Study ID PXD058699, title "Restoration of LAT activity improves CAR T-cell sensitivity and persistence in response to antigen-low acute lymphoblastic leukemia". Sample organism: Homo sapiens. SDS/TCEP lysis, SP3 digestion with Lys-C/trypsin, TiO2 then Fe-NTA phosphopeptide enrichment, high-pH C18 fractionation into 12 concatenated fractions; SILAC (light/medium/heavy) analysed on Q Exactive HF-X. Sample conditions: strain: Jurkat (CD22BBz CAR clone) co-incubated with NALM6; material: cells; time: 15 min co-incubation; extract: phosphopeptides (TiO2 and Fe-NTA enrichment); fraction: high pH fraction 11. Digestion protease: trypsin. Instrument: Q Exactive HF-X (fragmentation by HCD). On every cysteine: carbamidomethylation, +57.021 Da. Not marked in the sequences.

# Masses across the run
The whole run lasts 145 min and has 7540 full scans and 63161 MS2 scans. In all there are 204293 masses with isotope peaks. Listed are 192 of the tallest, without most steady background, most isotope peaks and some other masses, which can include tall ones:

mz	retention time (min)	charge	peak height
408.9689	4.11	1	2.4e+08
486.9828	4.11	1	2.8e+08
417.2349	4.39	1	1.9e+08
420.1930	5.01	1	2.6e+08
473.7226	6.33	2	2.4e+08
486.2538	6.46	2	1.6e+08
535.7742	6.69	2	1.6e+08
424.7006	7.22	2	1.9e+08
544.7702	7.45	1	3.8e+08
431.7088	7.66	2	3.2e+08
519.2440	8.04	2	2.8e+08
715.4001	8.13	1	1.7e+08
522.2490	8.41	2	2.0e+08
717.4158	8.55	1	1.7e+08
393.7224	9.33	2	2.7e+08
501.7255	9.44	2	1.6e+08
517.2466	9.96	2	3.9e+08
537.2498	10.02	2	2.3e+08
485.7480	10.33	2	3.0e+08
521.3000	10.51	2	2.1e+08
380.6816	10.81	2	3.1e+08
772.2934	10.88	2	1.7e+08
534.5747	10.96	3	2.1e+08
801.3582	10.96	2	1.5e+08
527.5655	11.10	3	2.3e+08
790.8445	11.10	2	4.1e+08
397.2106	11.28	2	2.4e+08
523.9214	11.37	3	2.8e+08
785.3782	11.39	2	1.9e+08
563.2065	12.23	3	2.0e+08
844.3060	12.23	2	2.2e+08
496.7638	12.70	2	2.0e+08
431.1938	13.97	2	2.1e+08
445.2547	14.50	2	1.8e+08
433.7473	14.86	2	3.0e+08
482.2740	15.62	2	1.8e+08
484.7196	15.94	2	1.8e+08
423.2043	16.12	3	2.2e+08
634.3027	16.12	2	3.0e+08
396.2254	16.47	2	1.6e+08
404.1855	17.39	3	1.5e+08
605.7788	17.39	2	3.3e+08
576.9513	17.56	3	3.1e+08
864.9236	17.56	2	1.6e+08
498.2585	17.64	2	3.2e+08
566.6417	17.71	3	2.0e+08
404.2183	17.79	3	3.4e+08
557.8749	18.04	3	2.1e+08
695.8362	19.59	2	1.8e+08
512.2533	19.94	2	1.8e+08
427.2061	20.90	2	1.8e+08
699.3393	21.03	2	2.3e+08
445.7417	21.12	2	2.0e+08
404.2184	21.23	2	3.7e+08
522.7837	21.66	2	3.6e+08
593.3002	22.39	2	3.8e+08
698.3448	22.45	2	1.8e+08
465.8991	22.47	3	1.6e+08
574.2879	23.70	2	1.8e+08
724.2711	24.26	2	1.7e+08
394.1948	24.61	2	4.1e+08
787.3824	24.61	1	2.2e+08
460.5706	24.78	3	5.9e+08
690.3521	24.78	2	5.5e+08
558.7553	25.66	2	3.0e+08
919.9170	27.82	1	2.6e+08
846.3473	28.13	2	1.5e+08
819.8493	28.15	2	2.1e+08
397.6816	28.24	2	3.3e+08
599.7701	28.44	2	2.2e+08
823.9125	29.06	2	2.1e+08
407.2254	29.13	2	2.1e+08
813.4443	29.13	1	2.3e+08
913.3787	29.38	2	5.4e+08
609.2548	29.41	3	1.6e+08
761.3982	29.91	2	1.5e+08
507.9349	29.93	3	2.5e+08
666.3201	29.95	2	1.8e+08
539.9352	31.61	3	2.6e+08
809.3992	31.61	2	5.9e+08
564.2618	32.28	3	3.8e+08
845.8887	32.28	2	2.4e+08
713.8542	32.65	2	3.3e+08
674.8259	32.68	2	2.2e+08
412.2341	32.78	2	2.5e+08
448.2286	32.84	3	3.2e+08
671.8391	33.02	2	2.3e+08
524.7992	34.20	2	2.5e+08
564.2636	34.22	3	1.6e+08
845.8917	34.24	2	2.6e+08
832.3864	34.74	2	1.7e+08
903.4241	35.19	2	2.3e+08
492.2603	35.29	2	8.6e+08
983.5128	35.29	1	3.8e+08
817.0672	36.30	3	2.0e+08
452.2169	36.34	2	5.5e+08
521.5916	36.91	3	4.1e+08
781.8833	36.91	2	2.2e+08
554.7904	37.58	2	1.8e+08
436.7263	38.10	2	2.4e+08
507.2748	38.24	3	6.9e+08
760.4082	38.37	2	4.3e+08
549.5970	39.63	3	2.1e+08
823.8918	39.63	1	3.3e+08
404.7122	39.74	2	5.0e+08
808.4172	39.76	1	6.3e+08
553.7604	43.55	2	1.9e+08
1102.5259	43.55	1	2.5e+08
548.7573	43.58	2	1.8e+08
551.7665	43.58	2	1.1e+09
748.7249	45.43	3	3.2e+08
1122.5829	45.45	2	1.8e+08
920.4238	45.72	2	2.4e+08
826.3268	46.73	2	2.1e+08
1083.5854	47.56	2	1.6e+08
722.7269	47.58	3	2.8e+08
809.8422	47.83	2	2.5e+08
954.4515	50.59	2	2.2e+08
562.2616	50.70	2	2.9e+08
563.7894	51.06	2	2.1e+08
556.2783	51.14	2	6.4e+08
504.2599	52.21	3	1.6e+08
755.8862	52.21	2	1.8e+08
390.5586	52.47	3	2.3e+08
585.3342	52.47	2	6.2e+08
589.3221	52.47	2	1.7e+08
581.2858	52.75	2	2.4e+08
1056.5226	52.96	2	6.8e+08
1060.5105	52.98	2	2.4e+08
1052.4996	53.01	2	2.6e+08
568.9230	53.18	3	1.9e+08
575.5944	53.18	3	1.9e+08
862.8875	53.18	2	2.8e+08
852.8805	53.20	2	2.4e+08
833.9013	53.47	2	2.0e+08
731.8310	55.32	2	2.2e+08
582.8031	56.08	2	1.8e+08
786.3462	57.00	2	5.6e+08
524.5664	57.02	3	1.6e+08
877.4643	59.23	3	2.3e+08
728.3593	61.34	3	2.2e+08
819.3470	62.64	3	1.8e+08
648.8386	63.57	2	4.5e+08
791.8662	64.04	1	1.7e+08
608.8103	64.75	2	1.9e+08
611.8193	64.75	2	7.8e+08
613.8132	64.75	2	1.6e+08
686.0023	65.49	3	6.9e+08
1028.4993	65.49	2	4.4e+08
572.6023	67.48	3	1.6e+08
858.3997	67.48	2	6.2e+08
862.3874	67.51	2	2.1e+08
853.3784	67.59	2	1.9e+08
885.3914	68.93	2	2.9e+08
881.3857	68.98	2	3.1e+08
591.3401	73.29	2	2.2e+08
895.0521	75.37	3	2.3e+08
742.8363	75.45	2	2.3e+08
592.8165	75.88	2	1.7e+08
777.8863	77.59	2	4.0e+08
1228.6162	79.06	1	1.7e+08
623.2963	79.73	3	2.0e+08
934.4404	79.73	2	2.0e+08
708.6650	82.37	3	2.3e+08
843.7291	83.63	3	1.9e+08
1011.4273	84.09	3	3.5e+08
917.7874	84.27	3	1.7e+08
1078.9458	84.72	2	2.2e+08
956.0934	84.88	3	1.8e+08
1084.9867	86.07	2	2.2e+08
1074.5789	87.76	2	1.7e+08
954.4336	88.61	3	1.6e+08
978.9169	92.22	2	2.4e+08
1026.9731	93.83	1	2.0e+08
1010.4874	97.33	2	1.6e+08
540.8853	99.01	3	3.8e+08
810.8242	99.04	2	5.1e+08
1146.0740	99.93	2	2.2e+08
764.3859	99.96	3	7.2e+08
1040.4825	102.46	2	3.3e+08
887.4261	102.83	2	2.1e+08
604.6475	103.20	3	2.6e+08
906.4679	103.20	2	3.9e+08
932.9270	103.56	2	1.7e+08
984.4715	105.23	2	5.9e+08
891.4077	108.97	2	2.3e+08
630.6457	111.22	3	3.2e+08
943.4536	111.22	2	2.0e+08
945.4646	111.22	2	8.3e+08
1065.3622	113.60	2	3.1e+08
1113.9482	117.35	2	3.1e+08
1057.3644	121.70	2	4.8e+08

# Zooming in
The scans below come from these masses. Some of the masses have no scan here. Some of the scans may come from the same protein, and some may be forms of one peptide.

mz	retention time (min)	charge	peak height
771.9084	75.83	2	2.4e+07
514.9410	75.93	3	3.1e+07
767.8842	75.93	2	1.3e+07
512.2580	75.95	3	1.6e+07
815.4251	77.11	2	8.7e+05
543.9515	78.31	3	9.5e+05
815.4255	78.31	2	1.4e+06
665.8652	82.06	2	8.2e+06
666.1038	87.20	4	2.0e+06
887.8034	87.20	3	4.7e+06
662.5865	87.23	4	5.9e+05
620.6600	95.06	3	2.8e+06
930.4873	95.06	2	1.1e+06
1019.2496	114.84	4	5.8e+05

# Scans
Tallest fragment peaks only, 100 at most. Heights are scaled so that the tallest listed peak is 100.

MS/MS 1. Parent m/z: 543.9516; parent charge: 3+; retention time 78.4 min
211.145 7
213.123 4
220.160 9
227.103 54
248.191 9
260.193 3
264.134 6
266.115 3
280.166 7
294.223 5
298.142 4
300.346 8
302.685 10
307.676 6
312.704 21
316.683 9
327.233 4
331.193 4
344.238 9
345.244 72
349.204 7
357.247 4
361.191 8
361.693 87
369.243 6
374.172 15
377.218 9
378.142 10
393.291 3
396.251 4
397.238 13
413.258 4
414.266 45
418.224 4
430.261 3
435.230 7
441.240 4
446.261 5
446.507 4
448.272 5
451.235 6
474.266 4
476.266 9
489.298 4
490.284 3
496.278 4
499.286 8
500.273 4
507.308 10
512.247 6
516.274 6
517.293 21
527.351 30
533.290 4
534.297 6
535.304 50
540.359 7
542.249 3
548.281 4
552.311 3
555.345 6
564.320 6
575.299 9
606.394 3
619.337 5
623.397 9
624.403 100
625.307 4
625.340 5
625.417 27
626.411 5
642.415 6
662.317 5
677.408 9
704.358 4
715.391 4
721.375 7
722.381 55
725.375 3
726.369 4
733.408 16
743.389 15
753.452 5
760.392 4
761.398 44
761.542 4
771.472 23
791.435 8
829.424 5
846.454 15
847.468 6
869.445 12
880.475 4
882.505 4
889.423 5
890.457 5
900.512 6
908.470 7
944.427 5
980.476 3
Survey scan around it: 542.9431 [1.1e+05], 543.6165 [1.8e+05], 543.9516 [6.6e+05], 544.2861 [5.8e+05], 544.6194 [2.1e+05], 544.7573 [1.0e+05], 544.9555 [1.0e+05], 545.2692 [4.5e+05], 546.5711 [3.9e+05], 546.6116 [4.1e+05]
Best hit: SK[Label:2H(4)]ESVPEFPLS[Phospho]PPK[Label:2H(4)] (very high)
From: Stathmin (STMN1, P16949)
Marked peaks:
PL internal: 211.15
b2: 220.16
PE internal: 227.10
y2: 248.19
b6-H2O++: 307.68
y6-H3PO4++: 312.70
b6++: 316.68
y3-H2O: 327.23
b3-H2O: 331.19
y3: 345.24
b3: 349.20
y6++: 361.69
PEF internal: 374.17
PLS[Phospho] internal: 378.14
y4-H3PO4: 414.27
b4-H2O: 418.22
y7++: 435.23
K[Label:2H(4)]ESV internal: 448.27
y9-H3PO4++: 499.29
a5: 507.31
y4: 512.25
b5-H2O: 517.29
y5-H3PO4: 527.35
b5: 535.30
y9++: 548.28
y6-H3PO4: 624.40
y6: 722.38
a7: 733.41
b7-H2O: 743.39
b7: 761.40
y7-H3PO4: 771.47
y7: 869.45
a8: 880.48
b8-H2O: 890.46
y8-H3PO4: 900.51
b8: 908.47
y8-H2O: 980.48

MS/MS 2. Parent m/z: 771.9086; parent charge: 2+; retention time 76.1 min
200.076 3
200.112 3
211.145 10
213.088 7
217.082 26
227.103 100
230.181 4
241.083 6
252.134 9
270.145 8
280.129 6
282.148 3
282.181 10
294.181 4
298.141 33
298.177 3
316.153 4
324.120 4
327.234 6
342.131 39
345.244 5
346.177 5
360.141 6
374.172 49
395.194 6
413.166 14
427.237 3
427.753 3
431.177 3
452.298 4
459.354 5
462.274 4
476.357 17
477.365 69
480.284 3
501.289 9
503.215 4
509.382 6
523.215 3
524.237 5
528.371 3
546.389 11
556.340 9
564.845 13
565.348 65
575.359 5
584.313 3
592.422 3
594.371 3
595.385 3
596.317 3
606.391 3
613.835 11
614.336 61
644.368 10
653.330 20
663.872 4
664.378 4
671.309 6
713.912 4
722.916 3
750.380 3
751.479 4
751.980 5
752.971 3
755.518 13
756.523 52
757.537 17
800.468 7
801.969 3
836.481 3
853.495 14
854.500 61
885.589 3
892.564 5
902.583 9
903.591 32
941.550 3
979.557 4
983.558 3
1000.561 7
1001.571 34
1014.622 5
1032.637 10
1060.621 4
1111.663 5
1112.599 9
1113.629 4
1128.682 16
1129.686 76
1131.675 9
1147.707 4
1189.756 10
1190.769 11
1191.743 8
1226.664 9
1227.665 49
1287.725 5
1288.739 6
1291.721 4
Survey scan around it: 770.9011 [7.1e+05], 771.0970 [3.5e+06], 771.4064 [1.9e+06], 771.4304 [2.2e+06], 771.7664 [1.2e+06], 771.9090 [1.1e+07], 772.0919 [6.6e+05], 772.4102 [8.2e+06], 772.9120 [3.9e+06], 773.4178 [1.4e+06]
Best hit: ESVPEFPLS[Phospho]PPK[Label:2H(4)]K[Label:2H(4)] (very high)
From: Stathmin (STMN1, P16949)
Marked peaks:
PL internal: 211.15
b2: 217.08
PE internal: 227.10
PK[Label:2H(4)] internal: 230.18
b3-H2O: 298.14
b3: 316.15
PPK[Label:2H(4)] internal: 327.23
PEF internal: 374.17
b4-H2O: 395.19
y7++: 427.75
y8-H3PO4++: 452.30
y4-H2O: 459.35
y4: 477.37
y8++: 501.29
b5-H2O: 524.24
y5-H3PO4: 546.39
y10-H3PO4++: 565.35
PEFPL internal: 584.31
y10++: 614.34
y5: 644.37
y11++: 663.87
y11++ M+1: 664.38
b6-H2O: 671.31
prec-H3PO4++: 722.92
y7-H3PO4: 756.52
y7: 854.50
y8-H3PO4: 903.59
y8-H2O: 983.56
y8: 1001.57
y9-H3PO4: 1032.64
y9-H2O: 1112.60
y10-H3PO4: 1129.69
y10: 1227.67

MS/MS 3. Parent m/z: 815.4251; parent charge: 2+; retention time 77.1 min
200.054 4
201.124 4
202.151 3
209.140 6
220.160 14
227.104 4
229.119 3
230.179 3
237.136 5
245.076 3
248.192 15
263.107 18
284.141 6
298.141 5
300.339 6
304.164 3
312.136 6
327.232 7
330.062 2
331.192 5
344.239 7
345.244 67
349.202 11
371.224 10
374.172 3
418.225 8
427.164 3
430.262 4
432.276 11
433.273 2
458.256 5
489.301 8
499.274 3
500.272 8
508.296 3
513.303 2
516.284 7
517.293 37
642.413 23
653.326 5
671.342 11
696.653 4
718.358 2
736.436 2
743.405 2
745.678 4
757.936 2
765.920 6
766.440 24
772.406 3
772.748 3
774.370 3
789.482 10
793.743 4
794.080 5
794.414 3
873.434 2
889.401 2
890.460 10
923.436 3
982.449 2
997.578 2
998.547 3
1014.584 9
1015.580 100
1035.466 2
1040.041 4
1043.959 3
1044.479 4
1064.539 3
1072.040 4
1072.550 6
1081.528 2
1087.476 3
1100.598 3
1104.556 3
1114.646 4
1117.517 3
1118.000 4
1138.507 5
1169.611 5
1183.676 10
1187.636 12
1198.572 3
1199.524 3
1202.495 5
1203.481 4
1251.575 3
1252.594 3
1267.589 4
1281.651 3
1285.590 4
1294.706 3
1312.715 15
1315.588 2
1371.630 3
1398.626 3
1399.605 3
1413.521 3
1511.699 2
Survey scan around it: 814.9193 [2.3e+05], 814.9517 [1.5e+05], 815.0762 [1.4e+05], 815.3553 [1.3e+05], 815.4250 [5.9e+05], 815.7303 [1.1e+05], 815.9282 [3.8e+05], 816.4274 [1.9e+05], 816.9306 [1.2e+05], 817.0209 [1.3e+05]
Same neutral mass as scan 1, at another charge. A modification may sit on another residue here, which would move the fragments between the two sites. Shared peaks include that scan's b2, b3, y2 and y3.
Best hit: SK[Label:2H(4)]ES[Phospho]VPEFPLSPPK[Label:2H(4)] (very high)
From: Stathmin (STMN1, P16949)
Marked peaks:
LS internal: 201.12
b2-H2O: 202.15
b2: 220.16
PE internal: 227.10
y2-H2O: 230.18
y2: 248.19
y3-H2O: 327.23
b3-H2O: 331.19
y3: 345.24
b3: 349.20
PEF internal: 374.17
b4-H3PO4: 418.23
y4: 432.28
y9++: 508.30
b5-H3PO4: 517.29
y6: 642.41
PEFPLS internal: 671.34
prec-H3PO4++: 766.44
y7: 789.48
b8-H3PO4: 890.46
y9-NH3: 998.55
y9: 1015.58
b10-H3PO4: 1100.60
y10: 1114.65
y11-H3PO4: 1183.68
b11-H3PO4: 1187.64
b10: 1198.57
b11-H2O: 1267.59
y11: 1281.65
y12-H3PO4: 1312.72

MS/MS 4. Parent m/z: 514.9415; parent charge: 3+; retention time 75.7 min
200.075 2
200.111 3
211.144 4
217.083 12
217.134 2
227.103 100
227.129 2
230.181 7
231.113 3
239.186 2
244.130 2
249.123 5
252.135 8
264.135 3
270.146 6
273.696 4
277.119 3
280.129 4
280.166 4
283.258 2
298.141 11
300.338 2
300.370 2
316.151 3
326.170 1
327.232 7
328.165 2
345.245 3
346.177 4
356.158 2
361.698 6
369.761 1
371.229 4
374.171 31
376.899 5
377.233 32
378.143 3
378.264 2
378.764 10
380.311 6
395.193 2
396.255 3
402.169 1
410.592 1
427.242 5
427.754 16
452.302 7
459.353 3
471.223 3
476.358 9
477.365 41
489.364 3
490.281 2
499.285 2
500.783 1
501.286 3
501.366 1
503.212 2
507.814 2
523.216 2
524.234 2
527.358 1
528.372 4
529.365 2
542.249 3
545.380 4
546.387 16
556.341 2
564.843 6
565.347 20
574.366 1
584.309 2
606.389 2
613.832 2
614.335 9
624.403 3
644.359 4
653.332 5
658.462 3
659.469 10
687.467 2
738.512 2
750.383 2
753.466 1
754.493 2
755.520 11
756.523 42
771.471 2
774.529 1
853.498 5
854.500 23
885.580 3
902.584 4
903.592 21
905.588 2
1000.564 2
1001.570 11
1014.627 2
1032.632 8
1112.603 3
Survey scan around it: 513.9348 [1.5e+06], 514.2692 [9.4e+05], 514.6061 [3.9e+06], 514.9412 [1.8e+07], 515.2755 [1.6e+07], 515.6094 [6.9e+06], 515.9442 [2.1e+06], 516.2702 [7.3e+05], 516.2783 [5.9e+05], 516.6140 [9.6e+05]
The same neutral mass as scan 2, in a different charge state and at about the same time. Shared peaks include scan 2's b3, y4, y5, y7, y7++, y8, y8++ and y10++.
Best hit: ESVPEFPLS[Phospho]PPK[Label:2H(4)]K[Label:2H(4)] (very high)
From: Stathmin (STMN1, P16949)
Marked peaks:
PL internal: 211.14
b2: 217.08
PE internal: 227.10
PK[Label:2H(4)] internal: 230.18
y4++: 239.19
EF-CO internal: 249.12
y5-H3PO4++: 273.70
EF internal: 277.12
y2: 283.26
b3-H2O: 298.14
b3: 316.15
VPE internal: 326.17
PPK[Label:2H(4)] internal: 327.23
PEF internal: 374.17
PLS[Phospho] internal: 378.14
y7-H3PO4++: 378.76
y3: 380.31
b4-H2O: 395.19
y7++: 427.75
y8-H3PO4++: 452.30
y4-H2O: 459.35
PEFP internal: 471.22
y4: 477.37
y8++: 501.29
b5-H2O: 524.23
b5: 542.25
y5-H3PO4: 546.39
y10-H3PO4++: 565.35
PEFPL internal: 584.31
y10++: 614.34
y5: 644.36
y6-H3PO4: 659.47
y7-H3PO4: 756.52
y7: 854.50
y8-H3PO4: 903.59
y8: 1001.57
y9-H3PO4: 1032.63
y9-H2O: 1112.60

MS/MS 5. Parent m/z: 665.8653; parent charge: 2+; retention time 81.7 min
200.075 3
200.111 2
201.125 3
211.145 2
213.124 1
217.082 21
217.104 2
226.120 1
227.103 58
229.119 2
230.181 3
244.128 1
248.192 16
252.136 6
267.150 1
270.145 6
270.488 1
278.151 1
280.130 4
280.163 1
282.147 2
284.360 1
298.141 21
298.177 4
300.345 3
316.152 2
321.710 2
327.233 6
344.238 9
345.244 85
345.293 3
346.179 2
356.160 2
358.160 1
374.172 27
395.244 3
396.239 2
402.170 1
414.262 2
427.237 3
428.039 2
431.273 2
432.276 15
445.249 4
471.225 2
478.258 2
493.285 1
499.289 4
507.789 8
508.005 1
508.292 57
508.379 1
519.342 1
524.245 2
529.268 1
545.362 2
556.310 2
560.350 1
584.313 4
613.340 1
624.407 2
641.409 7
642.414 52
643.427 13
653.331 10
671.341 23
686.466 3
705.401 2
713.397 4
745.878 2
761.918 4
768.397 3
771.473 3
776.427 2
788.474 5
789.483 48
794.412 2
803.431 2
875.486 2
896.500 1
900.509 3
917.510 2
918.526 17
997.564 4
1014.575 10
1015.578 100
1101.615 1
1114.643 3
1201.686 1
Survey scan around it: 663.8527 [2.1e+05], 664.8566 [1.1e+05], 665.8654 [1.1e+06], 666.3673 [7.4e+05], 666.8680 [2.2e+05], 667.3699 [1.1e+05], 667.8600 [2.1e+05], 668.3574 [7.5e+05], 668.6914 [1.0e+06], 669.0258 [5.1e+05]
Against scan 2, this peptide measures about 212.09 Da lighter. Shared peaks include that scan's b2 and b3. Shifted by that mass, divided by the ion's charge: scan 2's y5 to 432.28 (y4 here), y7 to 642.41 (y6 here), y7++ to 321.71 (y6++ here), y8 to 789.48 (y7 here), y8++ to 395.24 (y7++ here).
Best hit: ESVPEFPLSPPK[Label:2H(4)] (very high)
From: Stathmin (STMN1, P16949)
Marked peaks:
LS internal: 201.13
PL internal: 211.15
b2: 217.08
PE internal: 227.10
y2-H2O: 230.18
y2: 248.19
SPP internal: 282.15
b3-H2O: 298.14
PLS internal: 298.18
b3: 316.15
y6++: 321.71
y3-H2O: 327.23
y3: 345.24
PEF-H2O internal: 356.16
PEF internal: 374.17
y7++: 395.24
y4-H2O: 414.26
y4: 432.28
FPLS internal: 445.25
PEFP internal: 471.23
y9-H2O++: 499.29
y9++: 508.29
y5: 545.36
PEFPL internal: 584.31
y6-H2O: 624.41
y6: 642.41
PEFPLS internal: 671.34
y7-H2O: 771.47
y7: 789.48
y8-H2O: 900.51
y8: 918.53
y9-H2O: 997.56
y9: 1015.58
y10: 1114.64
y11: 1201.69

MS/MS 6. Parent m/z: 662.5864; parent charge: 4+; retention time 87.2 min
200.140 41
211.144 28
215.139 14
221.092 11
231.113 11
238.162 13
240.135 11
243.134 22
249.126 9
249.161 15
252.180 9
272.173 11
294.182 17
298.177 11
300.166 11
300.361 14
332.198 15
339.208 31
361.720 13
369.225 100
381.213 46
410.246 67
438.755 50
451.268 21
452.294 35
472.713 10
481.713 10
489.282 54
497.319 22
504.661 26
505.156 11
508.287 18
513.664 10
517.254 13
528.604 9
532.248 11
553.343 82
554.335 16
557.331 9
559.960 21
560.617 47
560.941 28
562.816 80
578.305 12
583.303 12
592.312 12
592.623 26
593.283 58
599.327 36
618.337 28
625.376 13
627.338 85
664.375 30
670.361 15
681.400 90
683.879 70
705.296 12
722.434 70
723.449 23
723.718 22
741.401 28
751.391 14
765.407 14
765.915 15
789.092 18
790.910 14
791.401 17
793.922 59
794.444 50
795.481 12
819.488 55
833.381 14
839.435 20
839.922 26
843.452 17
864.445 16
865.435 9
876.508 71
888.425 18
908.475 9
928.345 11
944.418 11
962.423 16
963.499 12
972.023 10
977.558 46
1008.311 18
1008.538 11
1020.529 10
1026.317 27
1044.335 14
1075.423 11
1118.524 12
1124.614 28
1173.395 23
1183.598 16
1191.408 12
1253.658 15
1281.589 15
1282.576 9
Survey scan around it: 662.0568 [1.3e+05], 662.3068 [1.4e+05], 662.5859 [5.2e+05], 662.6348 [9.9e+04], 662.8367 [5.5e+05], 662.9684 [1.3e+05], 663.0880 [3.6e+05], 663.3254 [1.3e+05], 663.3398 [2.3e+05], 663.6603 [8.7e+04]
Best hit: SPLT[Phospho]PEKEVGYLEFTGPPQKPPR (low); else S[Phospho]PLTPEKEVGYLEFTGPPQKPPR (low)
From: Protein-tyrosine kinase 2-beta (PTK2B, Q14289)
Marked peaks, assuming the first:
PL internal: 211.14
LE-CO internal: 215.14
GY internal: 221.09
LE internal: 243.13
y4++: 249.16
y2: 272.17
b3: 298.18
y6++: 361.72
y3: 369.23
b4-H3PO4: 381.21
y7++: 410.25
y8++: 438.76
PPQK internal: 451.27
b8-H2O++: 472.71
b8++: 481.71
y9++: 489.28
y4: 497.32
y10++: 562.82
b11-H3PO4++: 592.31
y11-H2O++: 618.34
y5: 625.38
y11++: 627.34
y12++: 683.88
b6: 705.30
y6: 722.43
y19+++: 723.72
y13++: 765.41
y13++ M+1: 765.92
y14++: 793.92
y7: 819.49
b7: 833.38
y15++: 843.45
b8-H3PO4: 864.45
y8: 876.51
b8-H2O: 944.42
b8: 962.42
y17++: 972.02
y9: 977.56
b10-H3PO4: 1020.53
b10: 1118.52
y10: 1124.61
b11-H3PO4: 1183.60
y11: 1253.66
b11: 1281.59

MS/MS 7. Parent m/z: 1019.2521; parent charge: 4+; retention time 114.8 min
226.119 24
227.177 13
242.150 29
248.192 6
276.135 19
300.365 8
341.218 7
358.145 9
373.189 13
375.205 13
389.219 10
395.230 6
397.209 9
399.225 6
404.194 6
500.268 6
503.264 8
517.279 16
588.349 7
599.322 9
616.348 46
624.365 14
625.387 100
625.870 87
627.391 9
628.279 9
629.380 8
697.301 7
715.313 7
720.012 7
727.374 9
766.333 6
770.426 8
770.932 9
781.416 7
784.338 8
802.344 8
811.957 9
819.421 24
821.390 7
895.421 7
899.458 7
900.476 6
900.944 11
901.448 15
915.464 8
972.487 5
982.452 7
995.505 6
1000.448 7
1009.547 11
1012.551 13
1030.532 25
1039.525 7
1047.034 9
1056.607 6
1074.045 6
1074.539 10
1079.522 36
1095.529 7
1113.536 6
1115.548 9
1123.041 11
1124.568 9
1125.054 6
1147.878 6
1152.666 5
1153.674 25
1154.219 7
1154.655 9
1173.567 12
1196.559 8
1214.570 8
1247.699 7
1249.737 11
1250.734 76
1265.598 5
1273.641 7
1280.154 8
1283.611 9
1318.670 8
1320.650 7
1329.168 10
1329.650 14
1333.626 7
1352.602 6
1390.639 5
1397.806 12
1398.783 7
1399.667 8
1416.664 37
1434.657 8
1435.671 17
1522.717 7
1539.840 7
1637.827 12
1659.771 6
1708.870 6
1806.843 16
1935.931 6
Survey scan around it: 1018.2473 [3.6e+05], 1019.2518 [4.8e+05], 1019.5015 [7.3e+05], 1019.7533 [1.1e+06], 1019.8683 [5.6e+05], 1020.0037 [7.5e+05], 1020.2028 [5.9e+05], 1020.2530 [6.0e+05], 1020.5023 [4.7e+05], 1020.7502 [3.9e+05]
Best hit: LQFQVPEGLCASSPTLTSPMEYPSPVNS[Phospho]LHTPPLHR[Label:13C(6)] (low); else LQFQVPEGLCASSPTLTSPMEYPSPVNSLHT[Phospho]PPLHR[Label:13C(6)] (very low); else LQFQVPEGLCASSPTLTSPMEYPS[Phospho]PVNSLHTPPLHR[Label:13C(6)] (very low)
From: Protein-tyrosine kinase 2-beta (PTK2B, Q14289)
Marked peaks, assuming the first:
b2: 242.15
PME internal: 358.15
FQV internal: 375.21
b3: 389.22
PEGL internal: 397.21
SPTL internal: 399.23
QFQ internal: 404.19
QFQV internal: 503.26
b4: 517.28
a5: 588.35
b5-NH3: 599.32
b5: 616.35
y5: 625.39
PEGLCA internal: 628.28
y18+++: 720.01
y12++: 727.37
y14-H3PO4++: 770.43
y14-H3PO4++ M+1: 770.93
y14++: 819.42
b8: 899.46
y15++: 900.94
y15++ M+1: 901.45
b9-NH3: 995.51
b9: 1012.55
y18-H3PO4++: 1030.53
y19-H3PO4++: 1074.05
y19-H3PO4++ M+1: 1074.54
y18++: 1079.52
y19++: 1123.04
y20-H3PO4++: 1124.57
y20++: 1173.57
y23-H3PO4++: 1280.15
y23-NH3++: 1320.65
y23++: 1329.17
b13-H2O: 1399.67
y27-H2O++: 1522.72
y14-H3PO4: 1539.84
y14: 1637.83

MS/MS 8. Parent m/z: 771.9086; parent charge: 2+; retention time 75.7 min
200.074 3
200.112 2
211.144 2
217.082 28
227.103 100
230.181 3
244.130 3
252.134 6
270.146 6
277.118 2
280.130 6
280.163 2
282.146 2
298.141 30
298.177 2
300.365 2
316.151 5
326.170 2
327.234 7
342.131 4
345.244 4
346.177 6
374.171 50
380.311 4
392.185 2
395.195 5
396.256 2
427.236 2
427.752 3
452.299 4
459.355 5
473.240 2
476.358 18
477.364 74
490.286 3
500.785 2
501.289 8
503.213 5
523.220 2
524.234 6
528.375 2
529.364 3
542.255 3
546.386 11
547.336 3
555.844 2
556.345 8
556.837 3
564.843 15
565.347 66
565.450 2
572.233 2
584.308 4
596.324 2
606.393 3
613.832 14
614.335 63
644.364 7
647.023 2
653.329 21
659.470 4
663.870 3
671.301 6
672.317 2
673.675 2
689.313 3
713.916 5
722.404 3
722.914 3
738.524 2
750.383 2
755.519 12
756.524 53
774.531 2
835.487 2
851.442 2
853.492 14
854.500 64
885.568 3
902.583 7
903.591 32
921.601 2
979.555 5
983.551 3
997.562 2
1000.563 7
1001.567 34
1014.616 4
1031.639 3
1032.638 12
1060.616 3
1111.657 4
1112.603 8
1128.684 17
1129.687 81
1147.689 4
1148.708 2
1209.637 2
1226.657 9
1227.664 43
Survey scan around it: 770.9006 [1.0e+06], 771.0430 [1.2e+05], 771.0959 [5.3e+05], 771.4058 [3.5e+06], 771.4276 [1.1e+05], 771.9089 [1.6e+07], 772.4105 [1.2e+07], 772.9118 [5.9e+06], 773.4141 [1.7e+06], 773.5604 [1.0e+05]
The same precursor as scan 2 and at about the same time. Shared peaks include scan 2's y5, y7, y7++, y8, y8++, y10, y10++ and y11++.
Best hit: ESVPEFPLS[Phospho]PPK[Label:2H(4)]K[Label:2H(4)] (very high)
From: Stathmin (STMN1, P16949)
Marked peaks:
PL internal: 211.14
b2: 217.08
PE internal: 227.10
PK[Label:2H(4)] internal: 230.18
EF internal: 277.12
b3-H2O: 298.14
b3: 316.15
VPE internal: 326.17
PPK[Label:2H(4)] internal: 327.23
PEF internal: 374.17
y3: 380.31
b4-H2O: 395.20
y7++: 427.75
y8-H3PO4++: 452.30
y4-H2O: 459.36
VPEF internal: 473.24
y4: 477.36
y8++: 501.29
b5-H2O: 524.23
y5-H3PO4: 546.39
y10-H3PO4++: 565.35
PEFPL internal: 584.31
y10++: 614.34
y5: 644.36
y6-H3PO4: 659.47
y11++: 663.87
b6-H2O: 671.30
b6: 689.31
prec-H3PO4++: 722.91
y7-H3PO4: 756.52
y7: 854.50
y8-H3PO4: 903.59
y8-H2O: 983.55
y8: 1001.57
y9-H3PO4: 1032.64
y9-H2O: 1112.60
y10-H3PO4: 1129.69
y10: 1227.66

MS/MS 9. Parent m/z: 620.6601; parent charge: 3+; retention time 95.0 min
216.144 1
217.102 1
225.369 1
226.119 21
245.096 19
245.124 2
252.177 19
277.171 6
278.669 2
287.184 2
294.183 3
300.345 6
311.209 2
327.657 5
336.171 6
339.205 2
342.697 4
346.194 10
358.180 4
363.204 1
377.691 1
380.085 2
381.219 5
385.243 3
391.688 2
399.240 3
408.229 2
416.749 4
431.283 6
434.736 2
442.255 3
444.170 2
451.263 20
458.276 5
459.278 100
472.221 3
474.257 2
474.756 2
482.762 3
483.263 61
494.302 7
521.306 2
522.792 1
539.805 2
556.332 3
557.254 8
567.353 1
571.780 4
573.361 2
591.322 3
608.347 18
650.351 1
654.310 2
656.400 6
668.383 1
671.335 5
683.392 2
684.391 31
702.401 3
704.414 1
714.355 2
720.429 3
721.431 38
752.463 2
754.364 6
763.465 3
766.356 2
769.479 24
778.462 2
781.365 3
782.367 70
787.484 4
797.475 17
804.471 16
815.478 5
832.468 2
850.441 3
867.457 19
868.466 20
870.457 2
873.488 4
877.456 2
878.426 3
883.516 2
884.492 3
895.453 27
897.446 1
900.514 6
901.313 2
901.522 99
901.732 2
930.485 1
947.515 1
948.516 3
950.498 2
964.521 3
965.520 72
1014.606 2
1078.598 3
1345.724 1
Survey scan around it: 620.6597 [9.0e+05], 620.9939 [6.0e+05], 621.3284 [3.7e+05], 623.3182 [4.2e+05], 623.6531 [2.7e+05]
Best hit: R[Label:13C(6)]NS[Phospho]LPQIPM[Oxidation]LNLEAR[Label:13C(6)] (very high)
From: Protein-tyrosine kinase 2-beta (PTK2B, Q14289)
Marked peaks:
PM[Oxidation]-CO internal: 217.10
PQ internal: 226.12
PM[Oxidation] internal: 245.10
y2: 252.18
b2: 277.17
b5-H3PO4++: 278.67
b5++: 327.66
LPQ internal: 339.21
b6-H3PO4++: 342.70
b3-H3PO4: 346.19
IPM[Oxidation] internal: 358.18
y3: 381.22
b6++: 391.69
b7-H3PO4++: 399.24
y7++: 434.74
b3: 444.17
y8-CH4SO++: 451.26
b4-H3PO4: 459.28
PM[Oxidation]LN internal: 472.22
y8-H2O++: 474.26
y8++: 483.26
y4: 494.30
y9++: 539.81
b5-H3PO4: 556.33
b4: 557.25
y5-NH3: 591.32
y5: 608.35
b5: 654.31
b6-H3PO4: 684.39
PM[Oxidation]LNLE internal: 714.36
y6: 721.43
b6: 782.37
b7-H3PO4: 797.48
y7-CH4SO: 804.47
a7: 867.46
y7: 868.47
b7-NH3: 878.43
b7: 895.45
y8-CH4SO: 901.52
prec++: 930.49
y8-H2O: 947.52
y8: 965.52
y9-CH4SO: 1014.61
y9: 1078.60

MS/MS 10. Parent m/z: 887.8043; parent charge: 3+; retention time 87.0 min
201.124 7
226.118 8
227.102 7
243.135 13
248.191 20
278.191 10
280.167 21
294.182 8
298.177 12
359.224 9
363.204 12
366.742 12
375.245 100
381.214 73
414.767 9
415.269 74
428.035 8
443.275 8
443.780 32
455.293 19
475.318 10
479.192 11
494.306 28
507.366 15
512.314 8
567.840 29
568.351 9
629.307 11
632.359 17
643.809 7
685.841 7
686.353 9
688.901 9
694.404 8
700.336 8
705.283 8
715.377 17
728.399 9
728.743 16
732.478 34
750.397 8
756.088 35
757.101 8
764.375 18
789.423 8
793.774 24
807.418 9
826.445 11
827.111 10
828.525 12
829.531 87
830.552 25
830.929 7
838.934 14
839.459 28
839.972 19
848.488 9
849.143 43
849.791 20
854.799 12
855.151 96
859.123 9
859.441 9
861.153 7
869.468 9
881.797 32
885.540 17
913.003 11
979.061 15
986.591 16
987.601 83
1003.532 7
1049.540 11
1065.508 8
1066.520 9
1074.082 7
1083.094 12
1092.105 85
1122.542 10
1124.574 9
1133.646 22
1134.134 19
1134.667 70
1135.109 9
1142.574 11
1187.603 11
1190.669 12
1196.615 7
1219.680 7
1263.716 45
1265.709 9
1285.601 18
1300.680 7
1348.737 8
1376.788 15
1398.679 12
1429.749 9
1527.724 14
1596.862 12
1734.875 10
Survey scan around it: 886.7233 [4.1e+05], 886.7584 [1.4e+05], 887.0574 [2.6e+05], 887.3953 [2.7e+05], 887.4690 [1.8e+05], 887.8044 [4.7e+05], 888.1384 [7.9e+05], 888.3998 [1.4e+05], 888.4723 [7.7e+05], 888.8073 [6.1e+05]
Best hit: SPLT[Phospho]PEK[Label:2H(4)]EVGYLEFTGPPQK[Label:2H(4)]PPR[Label:13C(6)] (moderate); else S[Phospho]PLTPEK[Label:2H(4)]EVGYLEFTGPPQK[Label:2H(4)]PPR[Label:13C(6)] (very low)
From: Protein-tyrosine kinase 2-beta (PTK2B, Q14289)
Marked peaks, assuming the first:
PQ internal: 226.12
PE internal: 227.10
LE internal: 243.14
y2: 278.19
b3-H2O: 280.17
b3: 298.18
PEK[Label:2H(4)] internal: 359.22
y6++: 366.74
y3: 375.25
b4-H3PO4: 381.21
y7++: 415.27
y8++: 443.78
PPQK[Label:2H(4)] internal: 455.29
b4: 479.19
y9++: 494.31
y4: 507.37
y10++: 567.84
y11++: 632.36
y12++: 688.90
b6: 705.28
b13-H3PO4++: 715.38
y6: 732.48
b13++: 764.38
y21+++: 826.45
y7: 829.53
y15-NH3++: 839.97
y15++: 848.49
prec-H3PO4+++: 855.15
prec-H2O+++: 881.80
y16++: 913.00
y17++: 979.06
y9: 987.60
b9: 1065.51
b9 M+1: 1066.52
y19-H2O++: 1083.09
y19++: 1092.11
b10: 1122.54
y10: 1134.67
y11: 1263.72
b11: 1285.60
y12: 1376.79
b12: 1398.68
b13-H3PO4: 1429.75
b13: 1527.72
y14: 1596.86
b16-H3PO4: 1734.88

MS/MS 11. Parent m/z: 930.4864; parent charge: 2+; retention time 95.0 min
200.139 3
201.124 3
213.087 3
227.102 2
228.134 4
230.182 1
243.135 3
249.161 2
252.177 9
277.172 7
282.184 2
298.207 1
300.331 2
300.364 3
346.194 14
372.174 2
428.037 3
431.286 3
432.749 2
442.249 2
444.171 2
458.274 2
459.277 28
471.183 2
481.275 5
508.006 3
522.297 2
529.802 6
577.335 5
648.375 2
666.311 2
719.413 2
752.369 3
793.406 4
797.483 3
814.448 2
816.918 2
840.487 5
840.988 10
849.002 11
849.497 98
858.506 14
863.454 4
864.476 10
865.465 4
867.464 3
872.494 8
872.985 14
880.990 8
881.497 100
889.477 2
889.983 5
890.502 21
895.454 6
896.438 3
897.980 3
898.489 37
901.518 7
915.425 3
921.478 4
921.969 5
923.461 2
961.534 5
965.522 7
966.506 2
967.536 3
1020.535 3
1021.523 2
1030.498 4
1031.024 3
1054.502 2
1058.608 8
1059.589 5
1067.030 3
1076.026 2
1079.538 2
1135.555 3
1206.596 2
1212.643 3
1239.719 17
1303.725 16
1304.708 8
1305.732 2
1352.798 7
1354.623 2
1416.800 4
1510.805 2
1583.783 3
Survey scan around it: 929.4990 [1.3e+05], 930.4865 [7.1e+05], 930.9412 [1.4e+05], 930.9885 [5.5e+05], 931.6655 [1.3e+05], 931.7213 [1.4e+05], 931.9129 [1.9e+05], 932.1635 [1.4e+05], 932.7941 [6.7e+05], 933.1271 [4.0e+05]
The same neutral mass as scan 9, at another charge and at about the same time. The peaks in common include scan 9's b2, b3, b7, y2 and y8.
Best hit: R[Label:13C(6)]NS[Phospho]LPQIPM[Oxidation]LNLEAR[Label:13C(6)] (low)
From: Protein-tyrosine kinase 2-beta (PTK2B, Q14289), if the peptide is right
Marked peaks:
y2: 252.18
b2: 277.17
b3-H3PO4: 346.19
b3: 444.17
b4-H3PO4: 459.28
prec-H3PO4++: 881.50
b7: 895.45
prec-CH4SO++: 898.49
y8-CH4SO: 901.52
prec-H2O++: 921.48
prec-NH3++: 921.97
y8: 965.52
y11-CH4SO: 1239.72
y11: 1303.73
y12-CH4SO: 1352.80
y12: 1416.80
b13-H3PO4: 1510.81

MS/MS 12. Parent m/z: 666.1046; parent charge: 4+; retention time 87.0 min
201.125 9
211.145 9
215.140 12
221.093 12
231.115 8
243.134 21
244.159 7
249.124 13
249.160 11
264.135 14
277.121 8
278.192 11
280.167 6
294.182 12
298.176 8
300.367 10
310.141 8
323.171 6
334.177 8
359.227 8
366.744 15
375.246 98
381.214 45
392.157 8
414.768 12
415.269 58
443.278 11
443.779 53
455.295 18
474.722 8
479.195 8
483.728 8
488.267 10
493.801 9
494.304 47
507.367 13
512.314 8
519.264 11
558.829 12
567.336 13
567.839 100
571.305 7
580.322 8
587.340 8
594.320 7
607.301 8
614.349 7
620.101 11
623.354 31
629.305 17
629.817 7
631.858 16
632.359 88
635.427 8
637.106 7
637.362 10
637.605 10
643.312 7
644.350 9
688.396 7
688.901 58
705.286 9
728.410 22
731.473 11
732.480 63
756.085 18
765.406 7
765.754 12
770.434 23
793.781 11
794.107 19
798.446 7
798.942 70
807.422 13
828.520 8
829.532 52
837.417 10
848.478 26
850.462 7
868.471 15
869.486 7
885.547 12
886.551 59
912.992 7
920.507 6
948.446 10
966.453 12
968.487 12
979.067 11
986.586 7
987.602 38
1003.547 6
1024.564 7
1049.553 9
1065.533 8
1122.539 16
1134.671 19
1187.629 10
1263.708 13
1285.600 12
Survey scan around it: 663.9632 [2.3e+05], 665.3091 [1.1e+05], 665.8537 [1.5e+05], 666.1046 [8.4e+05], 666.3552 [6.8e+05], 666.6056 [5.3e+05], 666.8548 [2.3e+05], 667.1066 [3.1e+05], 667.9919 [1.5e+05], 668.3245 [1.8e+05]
Best hit: S[Phospho]PLTPEK[Label:2H(4)]EVGYLEFTGPPQK[Label:2H(4)]PPR[Label:13C(6)] (moderate); else SPLT[Phospho]PEK[Label:2H(4)]EVGYLEFTGPPQK[Label:2H(4)]PPR[Label:13C(6)] (very low)
From: Protein-tyrosine kinase 2-beta (PTK2B, Q14289)
Marked peaks, assuming the first:
PL internal: 211.15
LT internal: 215.14
GY internal: 221.09
FT-H2O internal: 231.12
LE internal: 243.13
FT internal: 249.12
EF internal: 277.12
y2: 278.19
b3-H3PO4: 280.17
PPQ internal: 323.17
GYL internal: 334.18
y6++: 366.74
y3: 375.25
b4-H3PO4: 381.21
y7++: 415.27
y8++: 443.78
PPQK[Label:2H(4)] internal: 455.30
b8-H2O++: 474.72
b4: 479.20
b8++: 483.73
PEK[Label:2H(4)]E internal: 488.27
y9++: 494.30
y4: 507.37
y10-H2O++: 558.83
y10++: 567.84
b11-H3PO4++: 594.32
b6-H3PO4: 607.30
y11-H2O++: 623.35
y11++: 632.36
y5: 635.43
b11++: 643.31
y12++: 688.90
b6: 705.29
y19+++: 728.41
y6: 732.48
y13++: 770.43
y14++: 798.94
y7: 829.53
b7: 837.42
y15++: 848.48
b8-H3PO4: 868.47
y8: 886.55
y16++: 912.99
b8-H2O: 948.45
b8: 966.45
y17++: 979.07
y9: 987.60
b10-H3PO4: 1024.56
b9: 1065.53
b10: 1122.54
y10: 1134.67
b11-H3PO4: 1187.63
y11: 1263.71
b11: 1285.60

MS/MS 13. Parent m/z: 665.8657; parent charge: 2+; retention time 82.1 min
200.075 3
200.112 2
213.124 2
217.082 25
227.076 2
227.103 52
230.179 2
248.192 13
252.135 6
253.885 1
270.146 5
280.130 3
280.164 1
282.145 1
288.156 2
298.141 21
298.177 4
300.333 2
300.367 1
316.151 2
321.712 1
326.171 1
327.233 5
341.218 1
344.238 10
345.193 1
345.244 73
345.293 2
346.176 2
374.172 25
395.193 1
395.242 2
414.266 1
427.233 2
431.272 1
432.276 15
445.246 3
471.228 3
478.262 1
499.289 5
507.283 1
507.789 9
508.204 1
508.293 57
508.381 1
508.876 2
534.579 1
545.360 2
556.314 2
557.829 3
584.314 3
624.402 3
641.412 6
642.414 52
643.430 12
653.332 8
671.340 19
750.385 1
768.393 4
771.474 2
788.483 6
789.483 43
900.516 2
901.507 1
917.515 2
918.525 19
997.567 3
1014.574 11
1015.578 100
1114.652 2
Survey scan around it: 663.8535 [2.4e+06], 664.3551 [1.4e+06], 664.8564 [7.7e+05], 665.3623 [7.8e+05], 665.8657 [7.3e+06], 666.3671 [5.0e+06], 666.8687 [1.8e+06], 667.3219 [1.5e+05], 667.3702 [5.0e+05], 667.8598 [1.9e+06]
The same precursor as scan 5 and at about the same time. The peaks in common include that scan's y6, y6++, y7, y7++, y8, y9, y9++ and y10.
Best hit: ESVPEFPLSPPK[Label:2H(4)] (very high)
From: Stathmin (STMN1, P16949)
Marked peaks:
b2: 217.08
PE internal: 227.10
y2-H2O: 230.18
y2: 248.19
PLS-H2O internal: 280.16
SPP internal: 282.15
a3: 288.16
b3-H2O: 298.14
PLS internal: 298.18
b3: 316.15
y6++: 321.71
VPE internal: 326.17
y3-H2O: 327.23
y3: 345.24
PEF internal: 374.17
b4-H2O: 395.19
y7++: 395.24
y4-H2O: 414.27
y4: 432.28
FPLS internal: 445.25
PEFP internal: 471.23
y9-H2O++: 499.29
y9++: 508.29
y5: 545.36
y10++: 557.83
y6-H2O: 624.40
y6: 642.41
PEFPLS internal: 671.34
y7-H2O: 771.47
y7: 789.48
y8-H2O: 900.52
y8-NH3: 901.51
y8: 918.53
y9-H2O: 997.57
y9: 1015.58
y10: 1114.65

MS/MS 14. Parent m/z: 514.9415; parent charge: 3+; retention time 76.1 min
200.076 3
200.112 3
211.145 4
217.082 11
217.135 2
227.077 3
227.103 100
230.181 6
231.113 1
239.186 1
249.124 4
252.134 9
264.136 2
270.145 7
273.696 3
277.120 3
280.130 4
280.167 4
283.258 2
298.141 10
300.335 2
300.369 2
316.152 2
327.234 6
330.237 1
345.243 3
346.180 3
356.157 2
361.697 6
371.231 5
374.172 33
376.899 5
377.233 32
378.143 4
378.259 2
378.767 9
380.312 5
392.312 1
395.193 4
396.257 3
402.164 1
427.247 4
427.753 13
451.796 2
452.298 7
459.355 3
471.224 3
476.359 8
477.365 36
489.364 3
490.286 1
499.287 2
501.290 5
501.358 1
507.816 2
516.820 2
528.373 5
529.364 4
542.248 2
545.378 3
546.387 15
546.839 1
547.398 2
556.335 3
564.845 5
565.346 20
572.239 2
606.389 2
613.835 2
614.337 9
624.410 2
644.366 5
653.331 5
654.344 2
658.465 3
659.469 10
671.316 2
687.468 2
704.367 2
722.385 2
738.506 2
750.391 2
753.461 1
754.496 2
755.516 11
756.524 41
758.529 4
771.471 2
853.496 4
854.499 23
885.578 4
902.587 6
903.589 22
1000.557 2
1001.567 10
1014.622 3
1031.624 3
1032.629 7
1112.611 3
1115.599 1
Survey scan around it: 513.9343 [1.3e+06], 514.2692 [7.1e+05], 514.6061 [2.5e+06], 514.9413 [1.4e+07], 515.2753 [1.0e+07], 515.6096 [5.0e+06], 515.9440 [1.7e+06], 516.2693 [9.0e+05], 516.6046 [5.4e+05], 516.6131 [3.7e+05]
The same precursor as scan 4 and at about the same time. Shared peaks include scan 4's y4, y4++, y5, y7, y7++, y8, y8++ and y10++.
Best hit: ESVPEFPLS[Phospho]PPK[Label:2H(4)]K[Label:2H(4)] (very high)
From: Stathmin (STMN1, P16949)
Marked peaks:
PL internal: 211.15
b2: 217.08
PE internal: 227.10
PK[Label:2H(4)] internal: 230.18
y4++: 239.19
EF-CO internal: 249.12
y5-H3PO4++: 273.70
EF internal: 277.12
y2: 283.26
b3-H2O: 298.14
b3: 316.15
PPK[Label:2H(4)] internal: 327.23
y6-H3PO4++: 330.24
PEF internal: 374.17
PLS[Phospho] internal: 378.14
y7-H3PO4++: 378.77
y3: 380.31
b4-H2O: 395.19
y7++: 427.75
y8-H3PO4++: 452.30
y4-H2O: 459.36
PEFP internal: 471.22
y4: 477.37
y8++: 501.29
y9-H3PO4++: 516.82
b5: 542.25
y5-H3PO4: 546.39
y10-H3PO4++: 565.35
y10++: 614.34
y5: 644.37
y6-H3PO4: 659.47
PLS[Phospho]PPK[Label:2H(4)] internal: 704.37
y7-H3PO4: 756.52
y7: 854.50
y8-H3PO4: 903.59
y8: 1001.57
y9-H3PO4: 1032.63
y9-H2O: 1112.61

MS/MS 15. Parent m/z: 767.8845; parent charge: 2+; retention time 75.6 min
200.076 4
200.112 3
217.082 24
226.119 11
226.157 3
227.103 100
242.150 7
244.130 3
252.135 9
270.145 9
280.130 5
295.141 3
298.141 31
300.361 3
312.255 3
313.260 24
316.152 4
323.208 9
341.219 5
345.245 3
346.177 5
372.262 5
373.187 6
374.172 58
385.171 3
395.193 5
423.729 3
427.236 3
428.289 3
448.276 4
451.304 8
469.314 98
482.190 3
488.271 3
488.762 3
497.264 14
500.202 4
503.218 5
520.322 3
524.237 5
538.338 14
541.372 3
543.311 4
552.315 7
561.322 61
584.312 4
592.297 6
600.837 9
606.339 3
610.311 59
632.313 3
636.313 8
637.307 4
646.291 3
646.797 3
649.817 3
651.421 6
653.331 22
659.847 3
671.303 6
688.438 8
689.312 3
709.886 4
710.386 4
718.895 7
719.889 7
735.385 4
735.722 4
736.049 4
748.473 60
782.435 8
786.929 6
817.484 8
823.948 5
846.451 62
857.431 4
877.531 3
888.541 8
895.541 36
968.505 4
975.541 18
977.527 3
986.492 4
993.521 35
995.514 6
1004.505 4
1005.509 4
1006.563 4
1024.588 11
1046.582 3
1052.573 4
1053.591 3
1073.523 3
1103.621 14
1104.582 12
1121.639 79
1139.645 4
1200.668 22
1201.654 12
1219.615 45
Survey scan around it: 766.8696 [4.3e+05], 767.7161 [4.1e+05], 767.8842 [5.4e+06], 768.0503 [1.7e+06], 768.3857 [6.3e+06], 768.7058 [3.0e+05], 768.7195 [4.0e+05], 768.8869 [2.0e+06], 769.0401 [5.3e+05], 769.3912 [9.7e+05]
Relative to scan 2, this peptide measures about 8.05 Da lighter. Recurring here: scan 2's b2 and b3. Shifted by that mass, divided by the ion's charge: that scan's y4 to 469.31, y5 to 636.31, y7 to 846.45, y7++ to 423.73, y8 to 993.52.
Best hit: ESVPEFPLS[Phospho]PPKK (very high)
From: Stathmin (STMN1, P16949)
Marked peaks:
b2: 217.08
PK internal: 226.16
PE internal: 227.10
b3-H2O: 298.14
b3: 316.15
PPK internal: 323.21
y3: 372.26
PEF internal: 374.17
b4-H2O: 395.19
y7++: 423.73
y8-H3PO4++: 448.28
y4-H2O: 451.30
y4: 469.31
y8++: 497.26
b5-H2O: 524.24
y5-H3PO4: 538.34
y10-H3PO4++: 561.32
PEFPL internal: 584.31
y10++: 610.31
y5: 636.31
y6-H3PO4: 651.42
y11++: 659.85
b6-H2O: 671.30
b6: 689.31
prec-H3PO4++: 718.90
y7-H3PO4: 748.47
y7: 846.45
y8-H3PO4: 895.54
y8: 993.52
y9-H3PO4: 1024.59
y10-H3PO4: 1121.64
y10: 1219.62

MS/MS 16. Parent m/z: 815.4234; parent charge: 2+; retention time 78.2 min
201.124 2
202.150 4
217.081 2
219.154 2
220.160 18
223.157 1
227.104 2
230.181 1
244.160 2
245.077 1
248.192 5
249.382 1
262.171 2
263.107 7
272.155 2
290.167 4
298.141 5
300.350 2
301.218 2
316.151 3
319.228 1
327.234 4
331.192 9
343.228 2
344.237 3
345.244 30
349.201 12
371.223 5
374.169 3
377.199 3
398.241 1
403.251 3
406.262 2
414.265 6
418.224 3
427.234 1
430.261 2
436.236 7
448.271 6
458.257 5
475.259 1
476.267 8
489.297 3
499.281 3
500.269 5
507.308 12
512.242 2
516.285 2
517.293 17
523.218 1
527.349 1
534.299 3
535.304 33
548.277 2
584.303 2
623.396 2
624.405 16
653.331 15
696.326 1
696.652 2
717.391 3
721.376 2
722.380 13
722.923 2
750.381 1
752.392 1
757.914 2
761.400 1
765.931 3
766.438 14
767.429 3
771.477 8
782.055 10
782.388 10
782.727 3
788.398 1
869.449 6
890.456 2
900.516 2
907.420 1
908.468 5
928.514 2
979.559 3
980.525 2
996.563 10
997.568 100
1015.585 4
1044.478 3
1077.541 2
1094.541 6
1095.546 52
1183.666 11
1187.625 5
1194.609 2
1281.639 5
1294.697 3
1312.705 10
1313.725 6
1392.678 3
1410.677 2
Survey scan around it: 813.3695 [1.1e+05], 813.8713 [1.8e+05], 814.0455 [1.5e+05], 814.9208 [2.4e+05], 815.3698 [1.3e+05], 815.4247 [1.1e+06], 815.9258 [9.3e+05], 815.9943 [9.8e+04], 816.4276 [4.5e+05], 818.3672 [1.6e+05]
Same neutral mass as scan 1, at another charge and at about the same time. Shared peaks include scan 1's b7, b8, y2, y3, y4, y6, y7 and y9++.
Best hit: SK[Label:2H(4)]ESVPEFPLS[Phospho]PPK[Label:2H(4)] (very high)
From: Stathmin (STMN1, P16949)
Marked peaks:
b2-H2O: 202.15
ES internal: 217.08
b2: 220.16
PE internal: 227.10
y2-H2O: 230.18
K[Label:2H(4)]E-H2O internal: 244.16
y2: 248.19
K[Label:2H(4)]E internal: 262.17
ESV-H2O internal: 298.14
ESV internal: 316.15
y3-H2O: 327.23
b3-H2O: 331.19
y3: 345.24
b3: 349.20
PEF internal: 374.17
y4-H3PO4: 414.27
b4-H2O: 418.22
b4: 436.24
K[Label:2H(4)]ESV internal: 448.27
y9-H3PO4++: 499.28
a5: 507.31
y4: 512.24
b5-H2O: 517.29
y5-H3PO4: 527.35
b5: 535.30
y9++: 548.28
y6-H3PO4: 624.41
y6: 722.38
y13-H3PO4++: 722.92
b7: 761.40
prec-H3PO4++: 766.44
y7-H3PO4: 771.48
y7: 869.45
b8-H2O: 890.46
y8-H3PO4: 900.52
b8: 908.47
y9-H3PO4: 997.57
y9-H2O: 1077.54
y9: 1095.55
y11-H3PO4: 1183.67
b11-H3PO4: 1187.63
y10: 1194.61
y11: 1281.64
y12-H3PO4: 1312.71
y12-H2O: 1392.68
y12: 1410.68

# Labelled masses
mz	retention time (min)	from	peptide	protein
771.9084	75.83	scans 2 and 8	ESVPEFPLS[Phospho]PPK[Label:2H(4)]K[Label:2H(4)]	STMN1
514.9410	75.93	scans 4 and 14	ESVPEFPLS[Phospho]PPK[Label:2H(4)]K[Label:2H(4)]	STMN1
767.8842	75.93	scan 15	ESVPEFPLS[Phospho]PPKK	STMN1
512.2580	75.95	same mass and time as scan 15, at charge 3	ESVPEFPLS[Phospho]PPKK	STMN1
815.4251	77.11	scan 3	SK[Label:2H(4)]ES[Phospho]VPEFPLSPPK[Label:2H(4)]	STMN1
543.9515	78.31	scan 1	SK[Label:2H(4)]ESVPEFPLS[Phospho]PPK[Label:2H(4)]	STMN1
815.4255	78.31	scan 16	SK[Label:2H(4)]ESVPEFPLS[Phospho]PPK[Label:2H(4)]	STMN1
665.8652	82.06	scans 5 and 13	ESVPEFPLSPPK[Label:2H(4)]	STMN1
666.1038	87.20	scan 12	S[Phospho]PLTPEK[Label:2H(4)]EVGYLEFTGPPQK[Label:2H(4)]PPR[Label:13C(6)] (site uncertain)	PTK2B
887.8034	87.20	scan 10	SPLT[Phospho]PEK[Label:2H(4)]EVGYLEFTGPPQK[Label:2H(4)]PPR[Label:13C(6)] (site uncertain)	PTK2B
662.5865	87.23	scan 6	SPLT[Phospho]PEKEVGYLEFTGPPQKPPR (site uncertain)	PTK2B
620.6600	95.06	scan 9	R[Label:13C(6)]NS[Phospho]LPQIPM[Oxidation]LNLEAR[Label:13C(6)]	PTK2B
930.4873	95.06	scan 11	R[Label:13C(6)]NS[Phospho]LPQIPM[Oxidation]LNLEAR[Label:13C(6)] (uncertain)	PTK2B, if the peptide is right
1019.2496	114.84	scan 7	LQFQVPEGLCASSPTLTSPMEYPSPVNS[Phospho]LHTPPLHR[Label:13C(6)] (site uncertain)	PTK2B

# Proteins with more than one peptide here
- Scans 1, 2, 3, 4, 5, 8, 13, 14, 15 and 16: 3 peptides of Stathmin (STMN1, P16949). These scans cover residues 28-42 of its 149 residues.
- Scans 6, 7, 9, 10 and 12: 3 peptides of Protein-tyrosine kinase 2-beta (PTK2B, Q14289). These scans cover residues 373-387, 735-770 and 839-861 of its 1009 residues. Scan 11 may belong here too.